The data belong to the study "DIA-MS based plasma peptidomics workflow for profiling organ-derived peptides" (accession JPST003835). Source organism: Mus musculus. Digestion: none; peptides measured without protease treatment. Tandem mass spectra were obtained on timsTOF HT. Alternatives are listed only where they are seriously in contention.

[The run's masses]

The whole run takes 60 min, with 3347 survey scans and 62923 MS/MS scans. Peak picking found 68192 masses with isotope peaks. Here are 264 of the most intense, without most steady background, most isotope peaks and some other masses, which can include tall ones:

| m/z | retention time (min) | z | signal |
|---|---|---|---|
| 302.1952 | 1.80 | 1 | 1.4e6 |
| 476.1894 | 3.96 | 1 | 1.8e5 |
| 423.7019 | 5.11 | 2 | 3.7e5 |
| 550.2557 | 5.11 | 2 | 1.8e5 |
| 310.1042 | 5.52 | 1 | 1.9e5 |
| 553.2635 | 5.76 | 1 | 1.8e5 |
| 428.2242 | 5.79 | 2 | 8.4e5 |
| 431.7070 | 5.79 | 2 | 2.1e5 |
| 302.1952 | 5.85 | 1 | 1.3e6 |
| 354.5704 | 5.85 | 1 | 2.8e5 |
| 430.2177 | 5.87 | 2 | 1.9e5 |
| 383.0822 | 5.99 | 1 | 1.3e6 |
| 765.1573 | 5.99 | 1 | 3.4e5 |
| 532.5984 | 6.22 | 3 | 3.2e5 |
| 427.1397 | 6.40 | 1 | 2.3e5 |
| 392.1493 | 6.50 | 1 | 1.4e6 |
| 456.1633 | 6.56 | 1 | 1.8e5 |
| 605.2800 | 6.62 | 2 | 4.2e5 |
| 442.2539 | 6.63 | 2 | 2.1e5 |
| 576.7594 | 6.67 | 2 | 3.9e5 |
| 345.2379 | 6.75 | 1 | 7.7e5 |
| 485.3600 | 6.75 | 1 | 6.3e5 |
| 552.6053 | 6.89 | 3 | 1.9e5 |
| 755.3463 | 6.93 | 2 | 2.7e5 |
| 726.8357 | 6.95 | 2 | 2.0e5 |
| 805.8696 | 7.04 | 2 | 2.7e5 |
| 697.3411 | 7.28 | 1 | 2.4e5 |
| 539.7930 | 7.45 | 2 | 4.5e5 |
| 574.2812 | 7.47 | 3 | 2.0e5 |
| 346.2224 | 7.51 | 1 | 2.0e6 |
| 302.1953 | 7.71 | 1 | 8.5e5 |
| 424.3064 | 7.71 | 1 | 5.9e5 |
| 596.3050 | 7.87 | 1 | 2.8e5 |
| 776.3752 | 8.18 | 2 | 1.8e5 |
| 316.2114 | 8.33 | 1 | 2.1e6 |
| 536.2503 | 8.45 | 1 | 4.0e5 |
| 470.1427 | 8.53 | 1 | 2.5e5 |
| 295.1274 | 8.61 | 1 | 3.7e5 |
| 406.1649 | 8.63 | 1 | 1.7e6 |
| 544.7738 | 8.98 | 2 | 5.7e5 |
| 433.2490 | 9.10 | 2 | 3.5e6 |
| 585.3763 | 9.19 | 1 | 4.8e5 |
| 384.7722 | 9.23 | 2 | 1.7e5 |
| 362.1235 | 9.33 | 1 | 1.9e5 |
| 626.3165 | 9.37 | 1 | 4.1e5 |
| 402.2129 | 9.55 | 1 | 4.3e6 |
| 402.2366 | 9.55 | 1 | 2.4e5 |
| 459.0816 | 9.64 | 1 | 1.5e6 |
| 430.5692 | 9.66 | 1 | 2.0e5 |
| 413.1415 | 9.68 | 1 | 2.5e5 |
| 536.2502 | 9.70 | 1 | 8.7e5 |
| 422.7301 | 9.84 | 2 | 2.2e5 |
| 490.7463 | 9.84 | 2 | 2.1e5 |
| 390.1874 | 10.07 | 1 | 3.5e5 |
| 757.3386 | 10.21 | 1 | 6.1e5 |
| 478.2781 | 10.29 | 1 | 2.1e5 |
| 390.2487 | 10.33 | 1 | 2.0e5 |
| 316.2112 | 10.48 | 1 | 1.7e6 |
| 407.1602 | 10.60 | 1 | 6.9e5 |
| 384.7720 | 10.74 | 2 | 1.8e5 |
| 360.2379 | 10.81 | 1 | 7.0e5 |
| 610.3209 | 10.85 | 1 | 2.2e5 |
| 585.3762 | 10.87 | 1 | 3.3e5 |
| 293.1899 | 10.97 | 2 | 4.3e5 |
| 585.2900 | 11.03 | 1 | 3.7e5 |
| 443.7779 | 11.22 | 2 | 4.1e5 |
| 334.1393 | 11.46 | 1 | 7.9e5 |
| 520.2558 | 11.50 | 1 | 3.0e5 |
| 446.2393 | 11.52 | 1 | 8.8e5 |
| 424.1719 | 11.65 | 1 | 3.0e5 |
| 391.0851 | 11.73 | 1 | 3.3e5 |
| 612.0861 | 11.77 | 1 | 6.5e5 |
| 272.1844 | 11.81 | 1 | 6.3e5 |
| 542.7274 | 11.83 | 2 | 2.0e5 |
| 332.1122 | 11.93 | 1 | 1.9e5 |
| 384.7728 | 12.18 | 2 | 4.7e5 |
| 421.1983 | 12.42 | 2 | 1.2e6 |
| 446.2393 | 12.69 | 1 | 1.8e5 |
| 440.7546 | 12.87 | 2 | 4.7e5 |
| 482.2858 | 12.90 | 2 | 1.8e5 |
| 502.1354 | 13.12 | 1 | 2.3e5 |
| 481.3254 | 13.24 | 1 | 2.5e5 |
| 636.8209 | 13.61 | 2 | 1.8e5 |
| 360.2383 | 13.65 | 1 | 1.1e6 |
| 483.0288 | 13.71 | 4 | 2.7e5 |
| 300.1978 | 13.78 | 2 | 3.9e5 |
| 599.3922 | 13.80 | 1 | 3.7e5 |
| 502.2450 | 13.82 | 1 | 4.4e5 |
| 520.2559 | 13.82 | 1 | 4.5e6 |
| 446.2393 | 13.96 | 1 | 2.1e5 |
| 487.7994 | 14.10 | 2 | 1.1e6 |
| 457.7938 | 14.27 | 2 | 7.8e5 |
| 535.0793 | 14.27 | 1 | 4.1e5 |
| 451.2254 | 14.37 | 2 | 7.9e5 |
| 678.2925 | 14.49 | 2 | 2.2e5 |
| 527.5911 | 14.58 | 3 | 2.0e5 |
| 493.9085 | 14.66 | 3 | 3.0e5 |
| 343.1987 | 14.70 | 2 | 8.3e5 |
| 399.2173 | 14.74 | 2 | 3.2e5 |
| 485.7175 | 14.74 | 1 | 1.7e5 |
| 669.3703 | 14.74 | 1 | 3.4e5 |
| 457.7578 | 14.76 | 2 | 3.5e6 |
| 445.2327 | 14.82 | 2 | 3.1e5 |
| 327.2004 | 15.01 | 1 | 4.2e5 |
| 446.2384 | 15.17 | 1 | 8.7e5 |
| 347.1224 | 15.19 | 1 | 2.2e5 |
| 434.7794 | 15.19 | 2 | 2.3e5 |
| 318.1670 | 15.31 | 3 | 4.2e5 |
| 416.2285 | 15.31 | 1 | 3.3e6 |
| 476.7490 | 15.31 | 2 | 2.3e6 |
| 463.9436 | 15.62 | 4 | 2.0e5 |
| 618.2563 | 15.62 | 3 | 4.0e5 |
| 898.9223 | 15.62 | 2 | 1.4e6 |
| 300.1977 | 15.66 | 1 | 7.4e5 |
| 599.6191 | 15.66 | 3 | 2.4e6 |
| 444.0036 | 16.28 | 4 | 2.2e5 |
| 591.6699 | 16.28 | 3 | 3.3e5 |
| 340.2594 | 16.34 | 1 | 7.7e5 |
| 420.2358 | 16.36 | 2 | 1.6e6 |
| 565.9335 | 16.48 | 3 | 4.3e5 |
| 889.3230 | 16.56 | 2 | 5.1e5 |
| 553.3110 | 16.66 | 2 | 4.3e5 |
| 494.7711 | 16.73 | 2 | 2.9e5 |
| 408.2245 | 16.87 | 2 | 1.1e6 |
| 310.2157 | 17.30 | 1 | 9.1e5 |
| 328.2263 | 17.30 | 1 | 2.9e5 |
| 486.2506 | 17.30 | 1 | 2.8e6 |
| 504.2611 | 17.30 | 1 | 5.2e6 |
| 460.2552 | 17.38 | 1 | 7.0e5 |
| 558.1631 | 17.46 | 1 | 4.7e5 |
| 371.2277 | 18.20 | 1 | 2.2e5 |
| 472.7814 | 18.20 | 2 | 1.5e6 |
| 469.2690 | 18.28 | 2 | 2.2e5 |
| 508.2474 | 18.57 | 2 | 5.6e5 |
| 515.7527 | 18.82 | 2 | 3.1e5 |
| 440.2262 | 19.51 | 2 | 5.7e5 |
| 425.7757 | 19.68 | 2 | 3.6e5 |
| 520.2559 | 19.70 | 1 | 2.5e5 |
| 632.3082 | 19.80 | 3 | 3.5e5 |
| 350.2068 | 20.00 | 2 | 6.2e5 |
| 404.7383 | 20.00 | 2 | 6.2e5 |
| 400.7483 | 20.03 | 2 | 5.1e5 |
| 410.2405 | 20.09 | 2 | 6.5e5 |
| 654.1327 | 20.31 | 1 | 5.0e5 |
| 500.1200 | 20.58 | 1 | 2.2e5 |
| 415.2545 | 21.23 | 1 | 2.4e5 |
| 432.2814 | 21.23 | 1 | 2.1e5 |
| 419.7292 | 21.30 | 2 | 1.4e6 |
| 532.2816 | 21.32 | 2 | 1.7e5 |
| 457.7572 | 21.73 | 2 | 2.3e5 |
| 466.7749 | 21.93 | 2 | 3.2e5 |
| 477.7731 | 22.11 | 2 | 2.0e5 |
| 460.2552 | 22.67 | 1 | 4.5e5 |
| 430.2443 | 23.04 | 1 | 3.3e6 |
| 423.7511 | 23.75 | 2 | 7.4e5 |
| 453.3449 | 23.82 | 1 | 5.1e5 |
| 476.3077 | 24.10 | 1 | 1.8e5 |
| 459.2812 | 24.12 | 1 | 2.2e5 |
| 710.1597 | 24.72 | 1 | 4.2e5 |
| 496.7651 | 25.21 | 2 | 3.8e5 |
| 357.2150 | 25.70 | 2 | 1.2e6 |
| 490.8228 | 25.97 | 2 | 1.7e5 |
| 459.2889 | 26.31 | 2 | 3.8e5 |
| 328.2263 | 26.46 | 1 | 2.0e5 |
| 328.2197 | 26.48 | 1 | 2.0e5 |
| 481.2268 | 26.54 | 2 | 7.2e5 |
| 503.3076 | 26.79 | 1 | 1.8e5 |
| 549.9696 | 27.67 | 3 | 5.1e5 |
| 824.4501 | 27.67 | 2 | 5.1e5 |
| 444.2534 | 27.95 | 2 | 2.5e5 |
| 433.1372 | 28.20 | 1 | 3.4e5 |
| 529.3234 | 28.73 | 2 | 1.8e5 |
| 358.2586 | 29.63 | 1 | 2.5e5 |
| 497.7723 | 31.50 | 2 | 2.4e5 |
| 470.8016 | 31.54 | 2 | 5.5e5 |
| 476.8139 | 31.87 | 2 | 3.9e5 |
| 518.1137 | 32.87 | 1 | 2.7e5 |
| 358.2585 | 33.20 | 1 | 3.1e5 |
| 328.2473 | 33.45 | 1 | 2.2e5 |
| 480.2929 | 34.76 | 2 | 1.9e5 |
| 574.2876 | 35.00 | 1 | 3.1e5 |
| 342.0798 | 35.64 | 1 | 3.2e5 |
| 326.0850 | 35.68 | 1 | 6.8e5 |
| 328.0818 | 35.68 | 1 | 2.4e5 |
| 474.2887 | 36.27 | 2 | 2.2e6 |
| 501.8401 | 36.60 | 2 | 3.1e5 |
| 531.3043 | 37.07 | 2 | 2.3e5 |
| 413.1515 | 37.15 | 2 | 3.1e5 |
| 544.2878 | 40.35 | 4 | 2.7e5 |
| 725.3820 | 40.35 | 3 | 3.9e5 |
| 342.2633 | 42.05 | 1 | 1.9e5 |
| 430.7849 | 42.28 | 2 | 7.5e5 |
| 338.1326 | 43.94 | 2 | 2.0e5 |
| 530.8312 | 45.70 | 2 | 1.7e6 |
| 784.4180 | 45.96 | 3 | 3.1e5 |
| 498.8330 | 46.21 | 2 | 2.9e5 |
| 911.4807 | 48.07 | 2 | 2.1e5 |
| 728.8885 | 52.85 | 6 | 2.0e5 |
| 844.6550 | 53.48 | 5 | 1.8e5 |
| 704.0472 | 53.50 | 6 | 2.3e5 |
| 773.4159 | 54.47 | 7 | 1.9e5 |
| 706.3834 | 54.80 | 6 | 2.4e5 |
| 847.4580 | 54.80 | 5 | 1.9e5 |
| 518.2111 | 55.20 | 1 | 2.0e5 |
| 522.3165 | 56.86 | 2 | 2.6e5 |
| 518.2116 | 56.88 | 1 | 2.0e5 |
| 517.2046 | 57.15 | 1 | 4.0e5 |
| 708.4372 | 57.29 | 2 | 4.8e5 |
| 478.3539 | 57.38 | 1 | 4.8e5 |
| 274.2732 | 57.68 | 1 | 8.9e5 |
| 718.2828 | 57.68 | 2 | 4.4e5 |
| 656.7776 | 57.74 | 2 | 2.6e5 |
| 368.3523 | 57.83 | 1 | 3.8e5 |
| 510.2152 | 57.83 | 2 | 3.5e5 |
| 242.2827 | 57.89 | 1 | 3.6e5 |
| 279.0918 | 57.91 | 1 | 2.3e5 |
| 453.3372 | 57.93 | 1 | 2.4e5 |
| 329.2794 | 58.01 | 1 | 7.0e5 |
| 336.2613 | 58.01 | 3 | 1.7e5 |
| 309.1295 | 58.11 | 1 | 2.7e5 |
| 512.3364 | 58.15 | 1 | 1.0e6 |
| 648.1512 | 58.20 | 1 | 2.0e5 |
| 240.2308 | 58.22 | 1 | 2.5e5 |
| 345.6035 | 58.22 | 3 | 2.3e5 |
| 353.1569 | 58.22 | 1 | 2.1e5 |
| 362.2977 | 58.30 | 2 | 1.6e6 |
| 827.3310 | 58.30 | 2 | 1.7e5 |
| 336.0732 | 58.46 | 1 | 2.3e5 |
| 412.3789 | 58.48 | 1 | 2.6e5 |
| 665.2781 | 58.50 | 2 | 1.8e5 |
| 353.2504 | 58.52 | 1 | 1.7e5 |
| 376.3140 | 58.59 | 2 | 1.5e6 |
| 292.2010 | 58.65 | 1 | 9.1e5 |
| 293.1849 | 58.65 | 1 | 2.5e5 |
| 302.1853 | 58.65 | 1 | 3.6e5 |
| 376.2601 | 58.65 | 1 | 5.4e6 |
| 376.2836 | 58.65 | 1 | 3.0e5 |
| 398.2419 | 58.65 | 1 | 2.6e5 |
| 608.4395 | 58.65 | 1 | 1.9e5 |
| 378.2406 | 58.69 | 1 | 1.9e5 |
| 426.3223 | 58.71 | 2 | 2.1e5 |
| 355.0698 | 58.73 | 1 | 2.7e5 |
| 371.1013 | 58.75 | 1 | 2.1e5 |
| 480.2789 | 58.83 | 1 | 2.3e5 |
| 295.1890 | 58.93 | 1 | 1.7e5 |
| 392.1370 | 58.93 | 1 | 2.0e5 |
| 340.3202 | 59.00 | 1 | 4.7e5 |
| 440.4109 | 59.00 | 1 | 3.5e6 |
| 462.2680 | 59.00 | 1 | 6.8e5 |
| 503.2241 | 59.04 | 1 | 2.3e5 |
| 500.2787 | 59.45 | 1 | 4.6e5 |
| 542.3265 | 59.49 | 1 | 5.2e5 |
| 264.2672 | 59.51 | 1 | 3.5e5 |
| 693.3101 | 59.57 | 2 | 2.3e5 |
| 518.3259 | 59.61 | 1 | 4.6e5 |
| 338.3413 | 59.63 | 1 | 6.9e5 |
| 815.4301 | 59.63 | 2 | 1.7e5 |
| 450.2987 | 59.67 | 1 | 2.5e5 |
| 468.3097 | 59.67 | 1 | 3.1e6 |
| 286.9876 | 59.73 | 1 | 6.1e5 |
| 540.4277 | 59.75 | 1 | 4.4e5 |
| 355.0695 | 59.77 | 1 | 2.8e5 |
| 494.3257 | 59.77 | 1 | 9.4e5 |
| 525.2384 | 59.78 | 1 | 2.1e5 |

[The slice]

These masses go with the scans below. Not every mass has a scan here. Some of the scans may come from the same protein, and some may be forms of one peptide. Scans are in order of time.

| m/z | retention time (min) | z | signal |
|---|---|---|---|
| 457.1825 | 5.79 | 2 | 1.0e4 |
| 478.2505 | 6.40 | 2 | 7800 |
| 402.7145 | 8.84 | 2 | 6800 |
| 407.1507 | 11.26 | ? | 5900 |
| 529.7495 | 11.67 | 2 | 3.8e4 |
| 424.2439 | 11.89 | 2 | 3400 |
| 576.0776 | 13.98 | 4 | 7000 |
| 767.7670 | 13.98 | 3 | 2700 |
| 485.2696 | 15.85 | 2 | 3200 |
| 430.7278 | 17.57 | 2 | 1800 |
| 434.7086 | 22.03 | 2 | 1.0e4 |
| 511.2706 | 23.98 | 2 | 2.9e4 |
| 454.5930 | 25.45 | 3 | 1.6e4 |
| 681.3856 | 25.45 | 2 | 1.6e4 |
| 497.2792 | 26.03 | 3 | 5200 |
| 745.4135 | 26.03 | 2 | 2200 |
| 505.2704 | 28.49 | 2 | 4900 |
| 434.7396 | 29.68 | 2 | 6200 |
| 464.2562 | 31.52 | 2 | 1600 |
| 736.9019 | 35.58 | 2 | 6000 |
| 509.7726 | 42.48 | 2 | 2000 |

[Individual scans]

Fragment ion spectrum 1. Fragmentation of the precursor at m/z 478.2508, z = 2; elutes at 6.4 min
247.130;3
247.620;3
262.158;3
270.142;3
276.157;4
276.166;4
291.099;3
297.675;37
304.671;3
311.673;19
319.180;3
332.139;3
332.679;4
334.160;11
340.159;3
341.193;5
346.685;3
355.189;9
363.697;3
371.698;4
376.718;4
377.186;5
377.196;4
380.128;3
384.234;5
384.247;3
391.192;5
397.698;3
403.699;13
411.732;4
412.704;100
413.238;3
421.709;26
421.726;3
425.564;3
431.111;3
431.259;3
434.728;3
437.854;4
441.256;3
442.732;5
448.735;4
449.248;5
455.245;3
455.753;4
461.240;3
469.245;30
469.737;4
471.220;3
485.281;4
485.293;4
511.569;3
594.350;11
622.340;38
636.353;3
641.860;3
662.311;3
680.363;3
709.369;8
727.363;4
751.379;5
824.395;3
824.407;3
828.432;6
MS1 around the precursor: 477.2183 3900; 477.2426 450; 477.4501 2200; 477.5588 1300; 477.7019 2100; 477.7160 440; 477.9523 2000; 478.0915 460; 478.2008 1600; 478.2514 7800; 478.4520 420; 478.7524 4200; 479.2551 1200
ID: AGVRTHSDL (confident)
What each peak is:
* 412.704 = b8 2+
* 622.340 = b6
* 469.245 = precursor-H2O 2+
* 311.673 = b6 2+
* 403.699 = b8-H2O 2+
* 334.160 = y3
* 355.189 = b7 2+
* 709.369 = b7
* 384.234 = b4
* 442.732 = y8 2+
* 469.737 = precursor-NH3 2+
* 485.281 = b5
* 824.395 = b8
* 247.130 = y2
* 471.220 = y4

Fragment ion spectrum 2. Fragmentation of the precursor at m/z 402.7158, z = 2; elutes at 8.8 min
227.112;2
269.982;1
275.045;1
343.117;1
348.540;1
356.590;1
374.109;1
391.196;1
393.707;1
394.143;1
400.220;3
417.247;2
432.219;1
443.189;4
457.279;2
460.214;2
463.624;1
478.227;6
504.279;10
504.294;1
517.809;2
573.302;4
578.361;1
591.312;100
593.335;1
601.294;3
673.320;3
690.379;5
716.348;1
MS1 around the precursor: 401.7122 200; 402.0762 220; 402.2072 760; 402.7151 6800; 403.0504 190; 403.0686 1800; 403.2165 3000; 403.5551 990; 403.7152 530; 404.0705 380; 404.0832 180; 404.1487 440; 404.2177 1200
ID: GGVSSREL (confident)
What each peak is:
* 591.312 = y5
* 504.279 = y4
* 690.379 = y6
* 573.302 = y5-H2O
* 400.220 = y3-NH3
* 460.214 = int SSRE
* 417.247 = y3
* 393.707 = precursor-H2O 2+

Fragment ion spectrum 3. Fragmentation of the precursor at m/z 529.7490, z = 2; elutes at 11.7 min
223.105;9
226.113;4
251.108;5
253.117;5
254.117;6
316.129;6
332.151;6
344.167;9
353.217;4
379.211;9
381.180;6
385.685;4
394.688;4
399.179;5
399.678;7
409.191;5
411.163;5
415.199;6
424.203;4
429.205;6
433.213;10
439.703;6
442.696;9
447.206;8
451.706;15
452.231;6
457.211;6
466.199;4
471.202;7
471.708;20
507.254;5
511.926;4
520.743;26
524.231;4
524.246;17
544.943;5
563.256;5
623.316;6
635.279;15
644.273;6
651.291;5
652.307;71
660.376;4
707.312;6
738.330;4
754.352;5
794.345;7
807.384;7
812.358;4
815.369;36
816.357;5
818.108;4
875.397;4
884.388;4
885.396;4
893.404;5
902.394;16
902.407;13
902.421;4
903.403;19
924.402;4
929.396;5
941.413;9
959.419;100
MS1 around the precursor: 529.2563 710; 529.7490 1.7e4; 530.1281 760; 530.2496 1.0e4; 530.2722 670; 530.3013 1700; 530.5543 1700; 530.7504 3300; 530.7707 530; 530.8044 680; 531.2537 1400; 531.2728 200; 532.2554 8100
ID: VGSYQRDSF (confident)
What each peak is:
* 959.419 = y8
* 652.307 = y5
* 815.369 = y6
* 520.743 = precursor-H2O 2+
* 471.708 = y8-NH3 2+
* 524.246 = y4
* 451.706 = y7 2+
* 635.279 = y5-NH3
* 902.407 = y7
* 941.413 = y8-H2O
* 442.696 = y7-H2O 2+
* 447.206 = b8 2+
* 399.678 = y6-NH3 2+
* 471.202 = y8-H2O 2+
* 254.117 = y4-NH3 2+
* 893.404 = b8
* 563.256 = int YQRD
* 253.117 = y2
* 399.179 = y6-H2O 2+
* 394.688 = b7-H2O 2+
* 884.388 = y7-H2O
* 885.396 = y7-H2O isotope
* 875.397 = b8-H2O

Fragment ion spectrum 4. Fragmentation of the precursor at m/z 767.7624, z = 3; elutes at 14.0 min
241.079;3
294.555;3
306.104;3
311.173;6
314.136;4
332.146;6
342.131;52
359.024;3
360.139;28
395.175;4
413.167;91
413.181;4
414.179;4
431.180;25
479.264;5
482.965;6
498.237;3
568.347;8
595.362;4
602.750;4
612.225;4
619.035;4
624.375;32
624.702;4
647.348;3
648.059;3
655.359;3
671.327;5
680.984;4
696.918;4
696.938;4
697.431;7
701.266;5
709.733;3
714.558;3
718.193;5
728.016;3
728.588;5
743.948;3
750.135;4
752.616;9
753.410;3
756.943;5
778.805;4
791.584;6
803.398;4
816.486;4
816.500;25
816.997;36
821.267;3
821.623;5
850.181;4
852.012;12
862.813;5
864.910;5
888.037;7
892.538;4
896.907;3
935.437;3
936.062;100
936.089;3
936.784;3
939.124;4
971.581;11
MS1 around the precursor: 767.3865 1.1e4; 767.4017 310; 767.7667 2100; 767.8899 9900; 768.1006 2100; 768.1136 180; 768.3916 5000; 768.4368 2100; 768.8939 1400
ID: (+42.01)-SETAPAAPAAPAPVEKTPVKKKA (possible)
What each peak is:
* 936.062 = y19 2+
* 413.167 = b4-H2O
* 342.131 = b3-H2O
* 816.997 = y16 2+ isotope
* 360.139 = b3
* 816.500 = y16 2+
* 431.180 = b4
* 852.012 = y17 2+
* 971.581 = y20 2+
* 332.146 = a3
* 311.173 = int APAA
* 479.264 = int PAAPAA
* 696.938 = y13 2+
* 241.079 = b2-H2O
* 648.059 = y20 3+

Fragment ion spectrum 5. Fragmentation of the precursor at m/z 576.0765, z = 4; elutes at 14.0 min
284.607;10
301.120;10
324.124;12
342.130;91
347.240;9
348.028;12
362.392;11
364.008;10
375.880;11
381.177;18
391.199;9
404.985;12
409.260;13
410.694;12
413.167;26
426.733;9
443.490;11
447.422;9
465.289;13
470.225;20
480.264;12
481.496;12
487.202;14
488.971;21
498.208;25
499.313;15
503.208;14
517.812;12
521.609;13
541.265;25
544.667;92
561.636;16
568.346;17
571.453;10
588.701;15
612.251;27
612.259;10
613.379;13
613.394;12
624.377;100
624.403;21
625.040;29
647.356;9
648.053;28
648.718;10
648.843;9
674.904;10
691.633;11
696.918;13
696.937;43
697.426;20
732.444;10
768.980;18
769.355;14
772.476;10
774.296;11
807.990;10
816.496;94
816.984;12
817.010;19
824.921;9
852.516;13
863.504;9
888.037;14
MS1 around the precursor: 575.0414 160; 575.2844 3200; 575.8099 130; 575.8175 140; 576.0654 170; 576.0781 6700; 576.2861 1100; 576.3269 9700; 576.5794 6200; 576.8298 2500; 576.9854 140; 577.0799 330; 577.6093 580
ID: (+42.01)-SETAPAAPAAPAPVEKTPVKKKA (probable)
What each peak is:
* 624.377 = y19 3+
* 816.496 = y16 2+
* 544.667 = y16 3+
* 342.130 = b3-H2O
* 696.937 = y13 2+
* 648.053 = y20 3+
* 413.167 = b4-H2O
* 568.346 = y17 3+
* 732.444 = y14 2+
* 807.990 = y16-NH3 2+

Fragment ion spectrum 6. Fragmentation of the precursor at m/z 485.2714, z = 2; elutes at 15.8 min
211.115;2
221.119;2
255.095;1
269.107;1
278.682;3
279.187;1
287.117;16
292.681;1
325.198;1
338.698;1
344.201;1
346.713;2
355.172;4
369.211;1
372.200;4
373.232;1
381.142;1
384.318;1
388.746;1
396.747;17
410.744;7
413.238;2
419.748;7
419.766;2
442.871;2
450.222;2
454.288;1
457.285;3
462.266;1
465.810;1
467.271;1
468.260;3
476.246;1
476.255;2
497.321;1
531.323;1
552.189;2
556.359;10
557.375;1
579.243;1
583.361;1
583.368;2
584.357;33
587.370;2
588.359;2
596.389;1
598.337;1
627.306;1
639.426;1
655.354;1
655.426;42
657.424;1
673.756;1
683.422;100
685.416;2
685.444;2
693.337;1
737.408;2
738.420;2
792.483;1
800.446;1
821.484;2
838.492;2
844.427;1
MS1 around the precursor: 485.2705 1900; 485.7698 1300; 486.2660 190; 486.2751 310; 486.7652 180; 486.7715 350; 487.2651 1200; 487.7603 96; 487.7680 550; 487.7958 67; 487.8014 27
ID: SGARIVVHM (confident)
What each peak is:
* 683.422 = b7
* 655.426 = a7
* 584.357 = b6
* 287.117 = y2
* 556.359 = a6
* 410.744 = b8 2+
* 355.172 = b4-NH3
* 372.200 = b4
* 468.260 = b5-NH3
* 737.408 = y6-NH3
* 413.238 = y7 2+
* 476.255 = precursor-H2O 2+
* 269.107 = y2-H2O
* 369.211 = y6-NH3 2+
* 292.681 = b6 2+
* 598.337 = y5
* 467.271 = b5-H2O

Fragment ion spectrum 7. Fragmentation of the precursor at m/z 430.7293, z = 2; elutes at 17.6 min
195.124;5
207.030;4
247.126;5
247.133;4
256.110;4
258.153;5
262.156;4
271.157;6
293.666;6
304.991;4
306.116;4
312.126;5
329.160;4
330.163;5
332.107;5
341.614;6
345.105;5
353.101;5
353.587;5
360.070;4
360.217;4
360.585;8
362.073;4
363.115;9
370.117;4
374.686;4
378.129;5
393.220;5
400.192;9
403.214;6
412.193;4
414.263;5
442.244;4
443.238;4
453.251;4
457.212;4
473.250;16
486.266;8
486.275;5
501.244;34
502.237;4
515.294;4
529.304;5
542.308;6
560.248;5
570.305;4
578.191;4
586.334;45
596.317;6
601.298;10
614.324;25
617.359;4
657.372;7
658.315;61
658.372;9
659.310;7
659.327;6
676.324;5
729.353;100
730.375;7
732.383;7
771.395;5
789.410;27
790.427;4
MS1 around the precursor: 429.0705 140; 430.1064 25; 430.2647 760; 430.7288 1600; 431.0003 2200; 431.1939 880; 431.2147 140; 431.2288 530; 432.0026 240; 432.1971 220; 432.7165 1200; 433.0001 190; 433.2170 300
ID: AGDRTLDL (confident)
What each peak is:
* 729.353 = b7
* 501.244 = b5
* 789.410 = y7
* 614.324 = b6
* 400.192 = b4
* 486.266 = int DRTL
* 732.383 = y6
* 596.317 = b6-H2O
* 247.126 = y2
* 771.395 = y7-H2O
* 330.163 = int TLD
* 617.359 = y5
* 360.217 = y3

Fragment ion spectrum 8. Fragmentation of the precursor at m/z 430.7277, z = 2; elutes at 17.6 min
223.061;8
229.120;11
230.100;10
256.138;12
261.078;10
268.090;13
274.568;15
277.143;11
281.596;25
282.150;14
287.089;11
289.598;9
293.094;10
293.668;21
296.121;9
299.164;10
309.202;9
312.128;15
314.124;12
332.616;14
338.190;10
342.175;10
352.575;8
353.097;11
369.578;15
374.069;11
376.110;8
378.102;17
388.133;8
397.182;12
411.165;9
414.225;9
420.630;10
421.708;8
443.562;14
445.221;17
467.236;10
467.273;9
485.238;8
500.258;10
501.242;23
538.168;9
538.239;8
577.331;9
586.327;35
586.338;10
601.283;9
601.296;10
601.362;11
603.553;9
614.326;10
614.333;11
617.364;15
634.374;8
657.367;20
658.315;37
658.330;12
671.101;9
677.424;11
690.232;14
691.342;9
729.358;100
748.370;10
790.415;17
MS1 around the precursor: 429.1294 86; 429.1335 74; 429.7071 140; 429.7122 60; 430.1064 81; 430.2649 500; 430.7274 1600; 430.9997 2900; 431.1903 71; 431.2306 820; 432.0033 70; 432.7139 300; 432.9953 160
Same precursor as scan 7 and at about the same time. The peaks in common include that scan's b5, b6, b7 and y5.
ID: AGDRTLDL (probable)
What each peak is:
* 729.358 = b7
* 586.327 = a6
* 501.242 = b5
* 617.364 = y5
* 229.120 = y2-H2O
* 614.326 = b6

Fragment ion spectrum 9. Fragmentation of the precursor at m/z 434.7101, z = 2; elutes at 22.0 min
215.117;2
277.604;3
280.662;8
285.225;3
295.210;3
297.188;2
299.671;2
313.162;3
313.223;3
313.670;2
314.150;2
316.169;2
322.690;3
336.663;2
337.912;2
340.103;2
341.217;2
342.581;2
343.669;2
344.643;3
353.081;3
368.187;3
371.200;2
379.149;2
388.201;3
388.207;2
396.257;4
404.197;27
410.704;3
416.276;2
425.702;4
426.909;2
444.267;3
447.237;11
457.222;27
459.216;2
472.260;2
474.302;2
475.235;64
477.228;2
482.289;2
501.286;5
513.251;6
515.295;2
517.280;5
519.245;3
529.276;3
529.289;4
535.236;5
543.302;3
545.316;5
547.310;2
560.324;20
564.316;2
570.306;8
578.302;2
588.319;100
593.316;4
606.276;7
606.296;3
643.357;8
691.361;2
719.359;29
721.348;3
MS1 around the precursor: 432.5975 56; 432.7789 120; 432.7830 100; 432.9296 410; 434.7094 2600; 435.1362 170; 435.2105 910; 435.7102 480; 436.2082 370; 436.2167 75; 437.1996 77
ID: SGMKAIMM (confident)
What each peak is:
* 588.319 = b6
* 475.235 = b5
* 719.359 = b7
* 457.222 = b5-H2O
* 404.197 = b4
* 560.324 = a6
* 447.237 = a5
* 570.306 = b6-H2O
* 593.316 = y5
* 425.702 = precursor-H2O 2+
* 388.201 = int GMKA
* 313.223 = int KAI
* 444.267 = int MKAI
* 316.169 = int AIM
* 691.361 = a7

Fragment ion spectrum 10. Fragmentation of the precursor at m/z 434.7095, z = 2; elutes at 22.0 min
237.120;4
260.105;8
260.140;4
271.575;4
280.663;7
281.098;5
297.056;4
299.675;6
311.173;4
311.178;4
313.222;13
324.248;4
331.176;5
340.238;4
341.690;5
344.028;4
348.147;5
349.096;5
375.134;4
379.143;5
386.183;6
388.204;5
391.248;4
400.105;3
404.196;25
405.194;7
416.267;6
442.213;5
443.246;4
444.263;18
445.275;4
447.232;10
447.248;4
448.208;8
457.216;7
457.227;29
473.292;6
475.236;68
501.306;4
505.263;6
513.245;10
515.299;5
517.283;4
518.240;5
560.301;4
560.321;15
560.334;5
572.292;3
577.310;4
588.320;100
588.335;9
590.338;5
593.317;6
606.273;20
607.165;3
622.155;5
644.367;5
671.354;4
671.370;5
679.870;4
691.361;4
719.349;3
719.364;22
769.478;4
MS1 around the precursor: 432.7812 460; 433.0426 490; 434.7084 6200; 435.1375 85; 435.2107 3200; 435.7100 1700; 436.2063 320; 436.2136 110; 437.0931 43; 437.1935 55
The same precursor as scan 9 and at about the same time. Recurring here: scan 9's b4, b5, b6, b7 and y5.
ID: SGMKAIMM (confident)
What each peak is:
* 588.320 = b6
* 475.236 = b5
* 457.227 = b5-H2O
* 404.196 = b4
* 719.364 = b7
* 444.263 = int MKAI
* 560.321 = a6
* 313.222 = int KAI
* 386.183 = b4-H2O
* 593.317 = y5
* 281.098 = y2
* 388.204 = int GMKA
* 691.361 = a7

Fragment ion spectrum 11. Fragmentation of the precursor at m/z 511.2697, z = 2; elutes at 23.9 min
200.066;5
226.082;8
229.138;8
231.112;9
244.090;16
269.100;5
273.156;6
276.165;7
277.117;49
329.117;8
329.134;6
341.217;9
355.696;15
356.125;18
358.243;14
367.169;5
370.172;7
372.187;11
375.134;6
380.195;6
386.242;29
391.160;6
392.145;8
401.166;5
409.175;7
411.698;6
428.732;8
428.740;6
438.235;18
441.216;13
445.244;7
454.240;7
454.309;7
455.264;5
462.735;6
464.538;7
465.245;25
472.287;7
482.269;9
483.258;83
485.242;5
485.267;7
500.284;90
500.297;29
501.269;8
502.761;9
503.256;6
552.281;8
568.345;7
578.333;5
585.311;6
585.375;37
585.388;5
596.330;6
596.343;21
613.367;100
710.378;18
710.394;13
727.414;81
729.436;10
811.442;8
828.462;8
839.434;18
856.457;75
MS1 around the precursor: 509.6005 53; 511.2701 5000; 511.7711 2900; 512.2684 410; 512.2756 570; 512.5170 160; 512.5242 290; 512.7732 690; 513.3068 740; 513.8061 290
ID: KGSLNINEF (confident)
What each peak is:
* 613.367 = b6
* 500.284 = b5
* 483.258 = b5-NH3
* 727.414 = b7
* 856.457 = b8
* 277.117 = y2-H2O
* 585.375 = a6
* 386.242 = b4
* 596.343 = b6-NH3
* 839.434 = b8-NH3
* 355.696 = b7-NH3 2+
* 372.187 = int GSLN
* 502.761 = precursor-NH3 2+
* 341.217 = int LNI
* 828.462 = a8
* 428.732 = b8 2+
* 392.145 = y3-NH3
* 472.287 = a5
* 409.175 = y3
* 273.156 = b3
* 391.160 = y3-H2O
* 455.264 = int LNIN

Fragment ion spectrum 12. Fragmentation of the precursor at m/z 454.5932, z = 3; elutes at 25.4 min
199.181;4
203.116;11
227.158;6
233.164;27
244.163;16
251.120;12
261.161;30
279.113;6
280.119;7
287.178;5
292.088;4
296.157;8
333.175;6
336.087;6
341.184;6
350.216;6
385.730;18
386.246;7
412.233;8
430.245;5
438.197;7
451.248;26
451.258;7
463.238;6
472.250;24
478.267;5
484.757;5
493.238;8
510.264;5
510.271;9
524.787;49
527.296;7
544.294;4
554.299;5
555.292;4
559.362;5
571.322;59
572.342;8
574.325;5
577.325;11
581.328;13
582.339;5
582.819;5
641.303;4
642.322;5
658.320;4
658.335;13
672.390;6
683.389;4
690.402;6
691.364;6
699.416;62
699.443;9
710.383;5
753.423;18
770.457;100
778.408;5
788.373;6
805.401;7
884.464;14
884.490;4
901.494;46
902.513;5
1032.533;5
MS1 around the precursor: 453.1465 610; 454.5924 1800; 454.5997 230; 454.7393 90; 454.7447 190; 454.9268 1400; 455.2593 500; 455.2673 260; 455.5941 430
ID: SILFMAKVNNPK (confident)
What each peak is:
* 770.457 = y7
* 699.416 = y6
* 571.322 = y5
* 524.787 = y9 2+
* 901.494 = y8
* 261.161 = int LF
* 233.164 = int LF-CO
* 451.248 = y8 2+
* 472.250 = y4
* 385.730 = y7 2+
* 753.423 = y7-NH3
* 244.163 = y2
* 884.464 = y8-NH3
* 581.328 = y10 2+
* 463.238 = int LFMA
* 341.184 = y3-NH3
* 350.216 = y6 2+
* 554.299 = y5-NH3

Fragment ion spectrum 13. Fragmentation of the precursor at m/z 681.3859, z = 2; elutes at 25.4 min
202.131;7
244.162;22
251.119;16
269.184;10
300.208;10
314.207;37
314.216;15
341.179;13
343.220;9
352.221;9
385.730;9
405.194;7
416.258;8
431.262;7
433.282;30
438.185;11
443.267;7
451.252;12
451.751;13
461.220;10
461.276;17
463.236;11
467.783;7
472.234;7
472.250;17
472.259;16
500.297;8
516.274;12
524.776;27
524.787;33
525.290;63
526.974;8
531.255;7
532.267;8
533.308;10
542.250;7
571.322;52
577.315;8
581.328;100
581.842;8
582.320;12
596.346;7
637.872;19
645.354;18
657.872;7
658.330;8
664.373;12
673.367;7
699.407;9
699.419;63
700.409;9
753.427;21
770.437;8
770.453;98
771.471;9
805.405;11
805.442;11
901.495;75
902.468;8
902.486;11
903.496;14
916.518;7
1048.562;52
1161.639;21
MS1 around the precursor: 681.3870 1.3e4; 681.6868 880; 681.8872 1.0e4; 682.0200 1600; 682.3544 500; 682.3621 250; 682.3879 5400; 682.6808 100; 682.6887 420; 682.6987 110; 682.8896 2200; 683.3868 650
Same neutral mass as scan 12, in a different charge state and at about the same time. Shared peaks include scan 12's y5, y6, y7, y7 2+, y8, y8 2+, y9 2+ and y10 2+.
ID: SILFMAKVNNPK (confident)
What each peak is:
* 581.328 = y10 2+
* 770.453 = y7
* 901.495 = y8
* 699.419 = y6
* 1048.562 = y9
* 571.322 = y5
* 314.207 = b3
* 524.787 = y9 2+
* 433.282 = a4
* 244.162 = y2
* 1161.639 = y10
* 753.427 = y7-NH3
* 637.872 = y11 2+
* 645.354 = b6-H2O
* 461.276 = b4
* 472.250 = y4
* 341.179 = y3-NH3
* 451.751 = y8 2+ isotope
* 451.252 = y8 2+
* 516.274 = y9-NH3 2+
* 463.236 = int LFMA
* 385.730 = y7 2+
* 443.267 = b4-H2O

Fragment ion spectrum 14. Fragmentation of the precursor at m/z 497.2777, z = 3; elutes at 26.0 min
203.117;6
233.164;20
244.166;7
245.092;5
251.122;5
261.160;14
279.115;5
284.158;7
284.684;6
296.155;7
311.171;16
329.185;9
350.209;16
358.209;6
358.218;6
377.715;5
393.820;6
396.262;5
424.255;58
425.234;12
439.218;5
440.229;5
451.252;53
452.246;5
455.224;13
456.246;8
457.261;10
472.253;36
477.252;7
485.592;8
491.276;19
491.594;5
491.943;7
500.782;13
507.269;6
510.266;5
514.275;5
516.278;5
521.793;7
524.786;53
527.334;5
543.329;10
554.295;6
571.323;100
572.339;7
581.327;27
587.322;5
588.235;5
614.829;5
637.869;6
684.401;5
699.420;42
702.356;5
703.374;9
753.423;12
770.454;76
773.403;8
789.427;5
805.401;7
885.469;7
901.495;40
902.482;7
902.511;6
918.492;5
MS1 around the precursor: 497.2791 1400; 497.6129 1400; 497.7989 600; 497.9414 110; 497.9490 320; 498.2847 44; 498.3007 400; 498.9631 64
Relative to scan 12, the neutral mass is about 128.05 Da heavier. The peaks in common include that scan's y5, y6, y6 2+, y7, y8, y8 2+, y9 2+ and y10 2+.
ID: QSILFMAKVNNPK (confident)
What each peak is:
* 571.323 = y5
* 770.454 = y7
* 424.255 = b4-H2O
* 524.786 = y9 2+
* 451.252 = y8 2+
* 699.420 = y6
* 901.495 = y8
* 472.253 = y4
* 581.327 = y10 2+
* 233.164 = int LF-CO
* 491.276 = precursor-H2O 3+
* 350.209 = y6 2+
* 311.171 = b3-H2O
* 261.160 = int LF
* 455.224 = y4-NH3
* 500.782 = b9-H2O 2+
* 753.423 = y7-NH3
* 329.185 = b3
* 773.403 = b7-H2O
* 244.166 = y2
* 902.482 = b8-NH3
* 358.209 = y3
* 554.295 = y5-NH3
* 637.869 = y11 2+
* 251.122 = int FM-CO
* 279.115 = int FM
* 614.829 = b11-H2O 2+
* 516.278 = y9-NH3 2+

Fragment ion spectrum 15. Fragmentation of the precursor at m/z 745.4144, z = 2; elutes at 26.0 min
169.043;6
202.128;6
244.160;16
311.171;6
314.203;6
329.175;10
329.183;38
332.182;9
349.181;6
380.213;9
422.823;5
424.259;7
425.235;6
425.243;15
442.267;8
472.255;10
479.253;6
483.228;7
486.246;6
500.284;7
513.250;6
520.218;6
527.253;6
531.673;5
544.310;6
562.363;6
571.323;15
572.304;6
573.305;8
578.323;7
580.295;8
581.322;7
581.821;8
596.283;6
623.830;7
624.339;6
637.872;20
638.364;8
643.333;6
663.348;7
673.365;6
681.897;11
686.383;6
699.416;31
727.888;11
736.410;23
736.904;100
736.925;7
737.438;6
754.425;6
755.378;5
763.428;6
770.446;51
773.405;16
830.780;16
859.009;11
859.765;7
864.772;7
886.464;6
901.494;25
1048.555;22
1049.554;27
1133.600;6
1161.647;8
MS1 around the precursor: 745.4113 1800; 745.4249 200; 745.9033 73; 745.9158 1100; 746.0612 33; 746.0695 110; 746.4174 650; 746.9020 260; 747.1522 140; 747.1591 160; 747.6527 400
Same neutral mass as scan 14, in a different charge state and at about the same time. Recurring here: that scan's b3, y4, y5, y6, y7, y8, y10 2+ and y11 2+.
ID: QSILFMAKVNNPK (confident)
What each peak is:
* 736.904 = precursor-NH3 2+
* 770.446 = y7
* 329.183 = b3
* 699.416 = y6
* 1049.554 = y9 isotope
* 901.494 = y8
* 736.410 = precursor-H2O 2+
* 1048.555 = y9
* 637.872 = y11 2+
* 773.405 = b7-H2O
* 425.243 = b4-NH3
* 571.323 = y5
* 472.255 = y4
* 442.267 = b4
* 581.821 = y10 2+ isotope
* 1161.647 = y10
* 581.322 = y10 2+
* 623.830 = b11 2+
* 424.259 = b4-H2O
* 663.348 = b12-H2O 2+
* 311.171 = b3-H2O
* 572.304 = b5-NH3

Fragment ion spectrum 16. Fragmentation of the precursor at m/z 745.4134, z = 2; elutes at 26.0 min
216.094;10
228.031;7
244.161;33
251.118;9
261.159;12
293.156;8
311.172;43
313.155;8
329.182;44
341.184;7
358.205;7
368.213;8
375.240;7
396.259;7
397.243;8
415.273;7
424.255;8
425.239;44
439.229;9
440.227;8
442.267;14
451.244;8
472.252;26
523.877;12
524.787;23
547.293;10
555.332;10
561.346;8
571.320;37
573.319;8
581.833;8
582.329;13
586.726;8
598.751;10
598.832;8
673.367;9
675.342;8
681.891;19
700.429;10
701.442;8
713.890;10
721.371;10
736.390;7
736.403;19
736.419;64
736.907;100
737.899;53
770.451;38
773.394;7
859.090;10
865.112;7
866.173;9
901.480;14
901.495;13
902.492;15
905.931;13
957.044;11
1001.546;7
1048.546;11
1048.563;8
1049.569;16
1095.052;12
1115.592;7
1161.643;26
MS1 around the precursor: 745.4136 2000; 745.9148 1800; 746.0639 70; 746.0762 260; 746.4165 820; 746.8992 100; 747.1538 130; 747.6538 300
The same neutral mass as scan 14, at another charge and at about the same time. Recurring here: that scan's y2, y3, y4, y5, y7, y8, y8 2+ and y9 2+.
ID: QSILFMAKVNNPK (confident)
What each peak is:
* 736.907 = precursor-NH3 2+
* 425.239 = b4-NH3
* 329.182 = b3
* 311.172 = b3-H2O
* 770.451 = y7
* 571.320 = y5
* 244.161 = y2
* 1161.643 = y10
* 472.252 = y4
* 524.787 = y9 2+
* 736.403 = precursor-H2O 2+
* 902.492 = b8-NH3
* 442.267 = b4
* 901.495 = y8
* 261.159 = int LF
* 216.094 = b2
* 424.255 = b4-H2O
* 1048.563 = y9
* 451.244 = y8 2+
* 1001.546 = b9-NH3
* 341.184 = y3-NH3
* 773.394 = b7-H2O
* 1115.592 = b10-NH3
* 358.205 = y3

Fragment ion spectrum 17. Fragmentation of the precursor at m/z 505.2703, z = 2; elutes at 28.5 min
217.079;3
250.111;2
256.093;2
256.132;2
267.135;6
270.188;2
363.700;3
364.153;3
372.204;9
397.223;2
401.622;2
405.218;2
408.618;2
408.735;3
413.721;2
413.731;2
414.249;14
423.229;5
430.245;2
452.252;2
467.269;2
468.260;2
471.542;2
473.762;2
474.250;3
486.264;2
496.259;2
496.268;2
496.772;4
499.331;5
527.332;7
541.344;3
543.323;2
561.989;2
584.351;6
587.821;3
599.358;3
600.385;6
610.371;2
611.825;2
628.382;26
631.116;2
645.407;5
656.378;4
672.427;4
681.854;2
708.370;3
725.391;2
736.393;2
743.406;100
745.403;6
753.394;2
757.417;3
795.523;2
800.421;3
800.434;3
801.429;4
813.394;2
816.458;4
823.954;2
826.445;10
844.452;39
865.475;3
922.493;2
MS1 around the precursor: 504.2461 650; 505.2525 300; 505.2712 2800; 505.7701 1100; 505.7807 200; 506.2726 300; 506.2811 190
ID: SGLRLTDTF (confident)
What each peak is:
* 743.406 = b7
* 844.452 = b8
* 628.382 = b6
* 414.249 = b4
* 826.445 = b8-H2O
* 372.204 = b7 2+
* 527.332 = b5
* 600.385 = a6
* 267.135 = y2
* 816.458 = a8
* 364.153 = y3-H2O
* 363.700 = b7-NH3 2+
* 865.475 = y7
* 486.264 = int RLTD
* 725.391 = b7-H2O
* 496.268 = precursor-H2O 2+
* 413.721 = b8-H2O 2+
* 610.371 = b6-H2O
* 397.223 = b4-NH3
* 922.493 = y8

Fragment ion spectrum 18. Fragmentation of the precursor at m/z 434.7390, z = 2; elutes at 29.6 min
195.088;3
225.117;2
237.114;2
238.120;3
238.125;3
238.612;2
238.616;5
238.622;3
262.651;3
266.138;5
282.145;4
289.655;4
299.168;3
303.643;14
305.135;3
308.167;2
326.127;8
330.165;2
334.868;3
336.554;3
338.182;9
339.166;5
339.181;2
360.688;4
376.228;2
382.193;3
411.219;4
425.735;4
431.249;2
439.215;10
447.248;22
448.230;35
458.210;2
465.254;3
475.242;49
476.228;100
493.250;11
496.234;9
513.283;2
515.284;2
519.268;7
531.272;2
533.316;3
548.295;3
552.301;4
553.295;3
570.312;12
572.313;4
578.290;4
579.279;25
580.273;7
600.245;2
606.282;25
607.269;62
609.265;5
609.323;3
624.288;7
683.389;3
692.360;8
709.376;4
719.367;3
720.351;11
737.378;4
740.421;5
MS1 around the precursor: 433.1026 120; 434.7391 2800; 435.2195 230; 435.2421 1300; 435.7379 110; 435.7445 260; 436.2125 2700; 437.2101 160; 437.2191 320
ID: QGLGHMLL (confident)
What each peak is:
* 476.228 = b5-NH3
* 607.269 = b6-NH3
* 475.242 = b5-H2O
* 606.282 = b6-H2O
* 303.643 = b6-H2O 2+
* 570.312 = y5
* 720.351 = b7-NH3
* 493.250 = b5
* 338.182 = b4-H2O
* 326.127 = int GHM
* 624.288 = b6
* 339.166 = b4-NH3
* 238.616 = b5-NH3 2+
* 740.421 = y7
* 425.735 = precursor-H2O 2+
* 737.378 = b7
* 282.145 = b3-NH3
* 709.376 = a7
* 465.254 = a5
* 719.367 = b7-H2O
* 683.389 = y6
* 299.168 = b3
* 238.125 = b5-H2O 2+
* 195.088 = int GH
* 382.193 = int HML
* 513.283 = y4
* 376.228 = y3

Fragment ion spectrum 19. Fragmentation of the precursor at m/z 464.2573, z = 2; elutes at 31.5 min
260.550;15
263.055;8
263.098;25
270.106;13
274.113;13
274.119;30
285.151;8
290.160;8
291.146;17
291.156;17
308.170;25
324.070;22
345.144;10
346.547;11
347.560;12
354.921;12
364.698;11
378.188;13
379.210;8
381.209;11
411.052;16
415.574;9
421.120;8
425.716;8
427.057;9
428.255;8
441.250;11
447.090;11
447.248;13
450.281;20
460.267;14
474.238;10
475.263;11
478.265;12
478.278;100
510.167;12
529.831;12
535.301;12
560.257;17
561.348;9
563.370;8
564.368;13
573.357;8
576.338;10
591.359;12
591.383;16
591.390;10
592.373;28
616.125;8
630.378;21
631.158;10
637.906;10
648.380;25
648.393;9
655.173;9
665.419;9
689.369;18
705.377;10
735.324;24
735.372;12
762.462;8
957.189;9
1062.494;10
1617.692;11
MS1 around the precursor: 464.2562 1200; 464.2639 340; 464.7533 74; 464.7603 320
ID: HGIAVIGNF (probable)
What each peak is:
* 478.278 = b5
* 308.170 = b3
* 263.098 = y2-NH3
* 648.380 = b7
* 630.378 = b7-H2O
* 450.281 = a5
* 460.267 = b5-H2O
* 591.359 = b6
* 379.210 = b4
* 573.357 = b6-H2O
* 290.160 = b3-H2O

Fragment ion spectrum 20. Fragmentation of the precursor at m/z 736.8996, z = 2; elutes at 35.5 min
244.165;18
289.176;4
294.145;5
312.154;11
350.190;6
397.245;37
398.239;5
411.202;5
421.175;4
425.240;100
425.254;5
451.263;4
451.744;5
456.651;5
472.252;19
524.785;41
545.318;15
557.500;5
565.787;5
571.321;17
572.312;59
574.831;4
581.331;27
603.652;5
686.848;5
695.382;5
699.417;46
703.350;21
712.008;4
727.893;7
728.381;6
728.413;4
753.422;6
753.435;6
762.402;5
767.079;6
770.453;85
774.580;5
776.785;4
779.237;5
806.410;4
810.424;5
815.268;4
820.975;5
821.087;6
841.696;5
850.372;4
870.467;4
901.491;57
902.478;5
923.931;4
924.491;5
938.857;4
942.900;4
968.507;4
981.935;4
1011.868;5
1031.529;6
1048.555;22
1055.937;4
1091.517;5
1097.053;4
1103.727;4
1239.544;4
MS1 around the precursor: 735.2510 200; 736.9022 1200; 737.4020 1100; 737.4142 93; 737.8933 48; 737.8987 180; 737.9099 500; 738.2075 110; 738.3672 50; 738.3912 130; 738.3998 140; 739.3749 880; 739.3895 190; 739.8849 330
Compared with scan 14, the neutral mass is about 17.03 Da lighter. Recurring here: scan 14's y2, y4, y5, y6, y7, y8, y9 2+ and y10 2+. Moved by the same mass: scan 14's b3 to 312.154.
ID: (-17.03)-QSILFMAKVNNPK (confident)
What each peak is:
* 425.240 = b4
* 770.453 = y7
* 572.312 = b5
* 901.491 = y8
* 699.417 = y6
* 524.785 = y9 2+
* 397.245 = a4
* 581.331 = y10 2+
* 1048.555 = y9
* 703.350 = b6
* 472.252 = y4
* 244.165 = y2
* 571.321 = y5
* 312.154 = b3
* 727.893 = precursor-H2O 2+
* 1031.529 = y9-NH3
* 753.422 = y7-NH3
* 728.381 = precursor-NH3 2+
* 294.145 = b3-H2O
* 902.478 = b8
* 451.744 = b8 2+

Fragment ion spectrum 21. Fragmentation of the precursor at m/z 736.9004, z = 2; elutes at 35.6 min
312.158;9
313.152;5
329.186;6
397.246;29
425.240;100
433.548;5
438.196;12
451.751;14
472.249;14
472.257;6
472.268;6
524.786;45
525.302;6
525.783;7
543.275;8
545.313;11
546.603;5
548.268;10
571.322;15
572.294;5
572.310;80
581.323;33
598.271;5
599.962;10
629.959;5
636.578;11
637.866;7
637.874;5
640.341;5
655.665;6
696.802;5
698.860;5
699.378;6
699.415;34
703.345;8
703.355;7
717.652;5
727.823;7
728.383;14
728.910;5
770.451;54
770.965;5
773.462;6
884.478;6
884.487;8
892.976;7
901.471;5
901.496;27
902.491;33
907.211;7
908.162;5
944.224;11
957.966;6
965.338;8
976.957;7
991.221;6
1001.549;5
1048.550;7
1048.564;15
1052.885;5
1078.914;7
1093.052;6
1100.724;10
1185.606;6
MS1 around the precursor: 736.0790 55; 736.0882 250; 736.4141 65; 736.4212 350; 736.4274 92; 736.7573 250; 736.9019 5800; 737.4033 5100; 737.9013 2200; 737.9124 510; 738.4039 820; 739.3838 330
Same precursor as scan 20 and at about the same time. The peaks in common include that scan's y4, y5, y6, y7, y8, y9, y9 2+ and y10 2+.
ID: (-17.03)-QSILFMAKVNNPK (confident)
What each peak is:
* 425.240 = b4
* 572.310 = b5
* 770.451 = y7
* 524.786 = y9 2+
* 699.415 = y6
* 902.491 = b8
* 581.323 = y10 2+
* 397.246 = a4
* 901.496 = y8
* 571.322 = y5
* 1048.564 = y9
* 472.249 = y4
* 451.751 = b8 2+
* 728.383 = precursor-NH3 2+
* 312.158 = b3
* 703.345 = b6
* 637.866 = y11 2+
* 884.478 = b8-H2O
* 1001.549 = b9

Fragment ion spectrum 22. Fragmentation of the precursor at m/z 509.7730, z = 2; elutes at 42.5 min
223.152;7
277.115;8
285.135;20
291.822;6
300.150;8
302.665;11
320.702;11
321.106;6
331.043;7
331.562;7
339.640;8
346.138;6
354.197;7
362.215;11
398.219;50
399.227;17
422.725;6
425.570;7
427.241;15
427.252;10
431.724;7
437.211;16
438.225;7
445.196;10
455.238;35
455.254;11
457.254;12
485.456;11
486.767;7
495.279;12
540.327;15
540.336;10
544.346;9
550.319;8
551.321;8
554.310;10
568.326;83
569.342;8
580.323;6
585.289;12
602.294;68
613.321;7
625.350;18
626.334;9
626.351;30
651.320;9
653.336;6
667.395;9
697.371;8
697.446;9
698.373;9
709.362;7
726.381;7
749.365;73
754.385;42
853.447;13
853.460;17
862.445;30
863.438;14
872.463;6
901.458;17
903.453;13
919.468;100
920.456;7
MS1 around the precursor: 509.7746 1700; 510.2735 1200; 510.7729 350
ID: VGLFHLGEF (confident)
What each peak is:
* 919.468 = y8
* 749.365 = y6
* 602.294 = y5
* 398.219 = int LFH
* 455.238 = int GLFH
* 862.445 = y7
* 901.458 = y8-H2O
* 853.460 = b8
* 554.310 = b5
* 667.395 = b6
* 277.115 = y2-H2O
* 431.724 = y7 2+
* 422.725 = y7-H2O 2+

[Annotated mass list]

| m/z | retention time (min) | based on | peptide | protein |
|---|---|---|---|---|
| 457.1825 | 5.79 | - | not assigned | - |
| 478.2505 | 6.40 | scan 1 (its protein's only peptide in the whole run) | AGVRTHSDL | Ftsj3 (rests on one peptide) |
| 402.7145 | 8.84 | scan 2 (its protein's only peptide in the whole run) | GGVSSREL | Men1 (rests on one peptide) |
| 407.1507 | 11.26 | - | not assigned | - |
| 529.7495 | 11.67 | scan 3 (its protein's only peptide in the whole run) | VGSYQRDSF | Psmb1 (rests on one peptide) |
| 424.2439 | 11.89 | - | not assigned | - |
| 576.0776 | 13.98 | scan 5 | (+42.01)-SETAPAAPAAPAPVEKTPVKKKA | H1-3 |
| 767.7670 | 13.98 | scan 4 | (+42.01)-SETAPAAPAAPAPVEKTPVKKKA (uncertain) | H1-3, if the peptide is right |
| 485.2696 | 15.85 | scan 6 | SGARIVVHM | Acat1 |
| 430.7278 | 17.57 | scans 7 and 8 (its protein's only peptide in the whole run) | AGDRTLDL | RIKEN cDNA 2900026A02 gene (A0A1B0GR85) (rests on one peptide) |
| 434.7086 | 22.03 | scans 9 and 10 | SGMKAIMM | Acat1 |
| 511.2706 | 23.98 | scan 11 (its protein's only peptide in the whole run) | KGSLNINEF | S100a13 (rests on one peptide) |
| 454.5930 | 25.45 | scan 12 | SILFMAKVNNPK | Serpina3k |
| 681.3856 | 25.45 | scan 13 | SILFMAKVNNPK | Serpina3k |
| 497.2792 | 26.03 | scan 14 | QSILFMAKVNNPK | Serpina3k |
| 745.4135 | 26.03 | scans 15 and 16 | QSILFMAKVNNPK | Serpina3k |
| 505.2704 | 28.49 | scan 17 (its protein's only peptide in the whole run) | SGLRLTDTF | Trappc13 (rests on one peptide) |
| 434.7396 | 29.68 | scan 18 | QGLGHMLL | Cideb |
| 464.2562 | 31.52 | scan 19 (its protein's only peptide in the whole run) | HGIAVIGNF | Klhl9 (or a close relative) (rests on one peptide) |
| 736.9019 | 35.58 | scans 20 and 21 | (-17.03)-QSILFMAKVNNPK | Serpina3k |
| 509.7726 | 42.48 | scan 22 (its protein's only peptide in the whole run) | VGLFHLGEF | Ddb1 (rests on one peptide) |

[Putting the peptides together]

- Scans 6, 9 and 10: 2 peptides of Acetyl-CoA acetyltransferase, mitochondrial (Acat1, Q8QZT1). These scans cover residues 125-132 and 387-395 of its 424 residues.
- Scans 12, 13, 14, 15, 16, 20 and 21: 2 peptides of Serine protease inhibitor A3K (Serpina3k, P07759). These scans cover residues 406-418 of its 418 residues.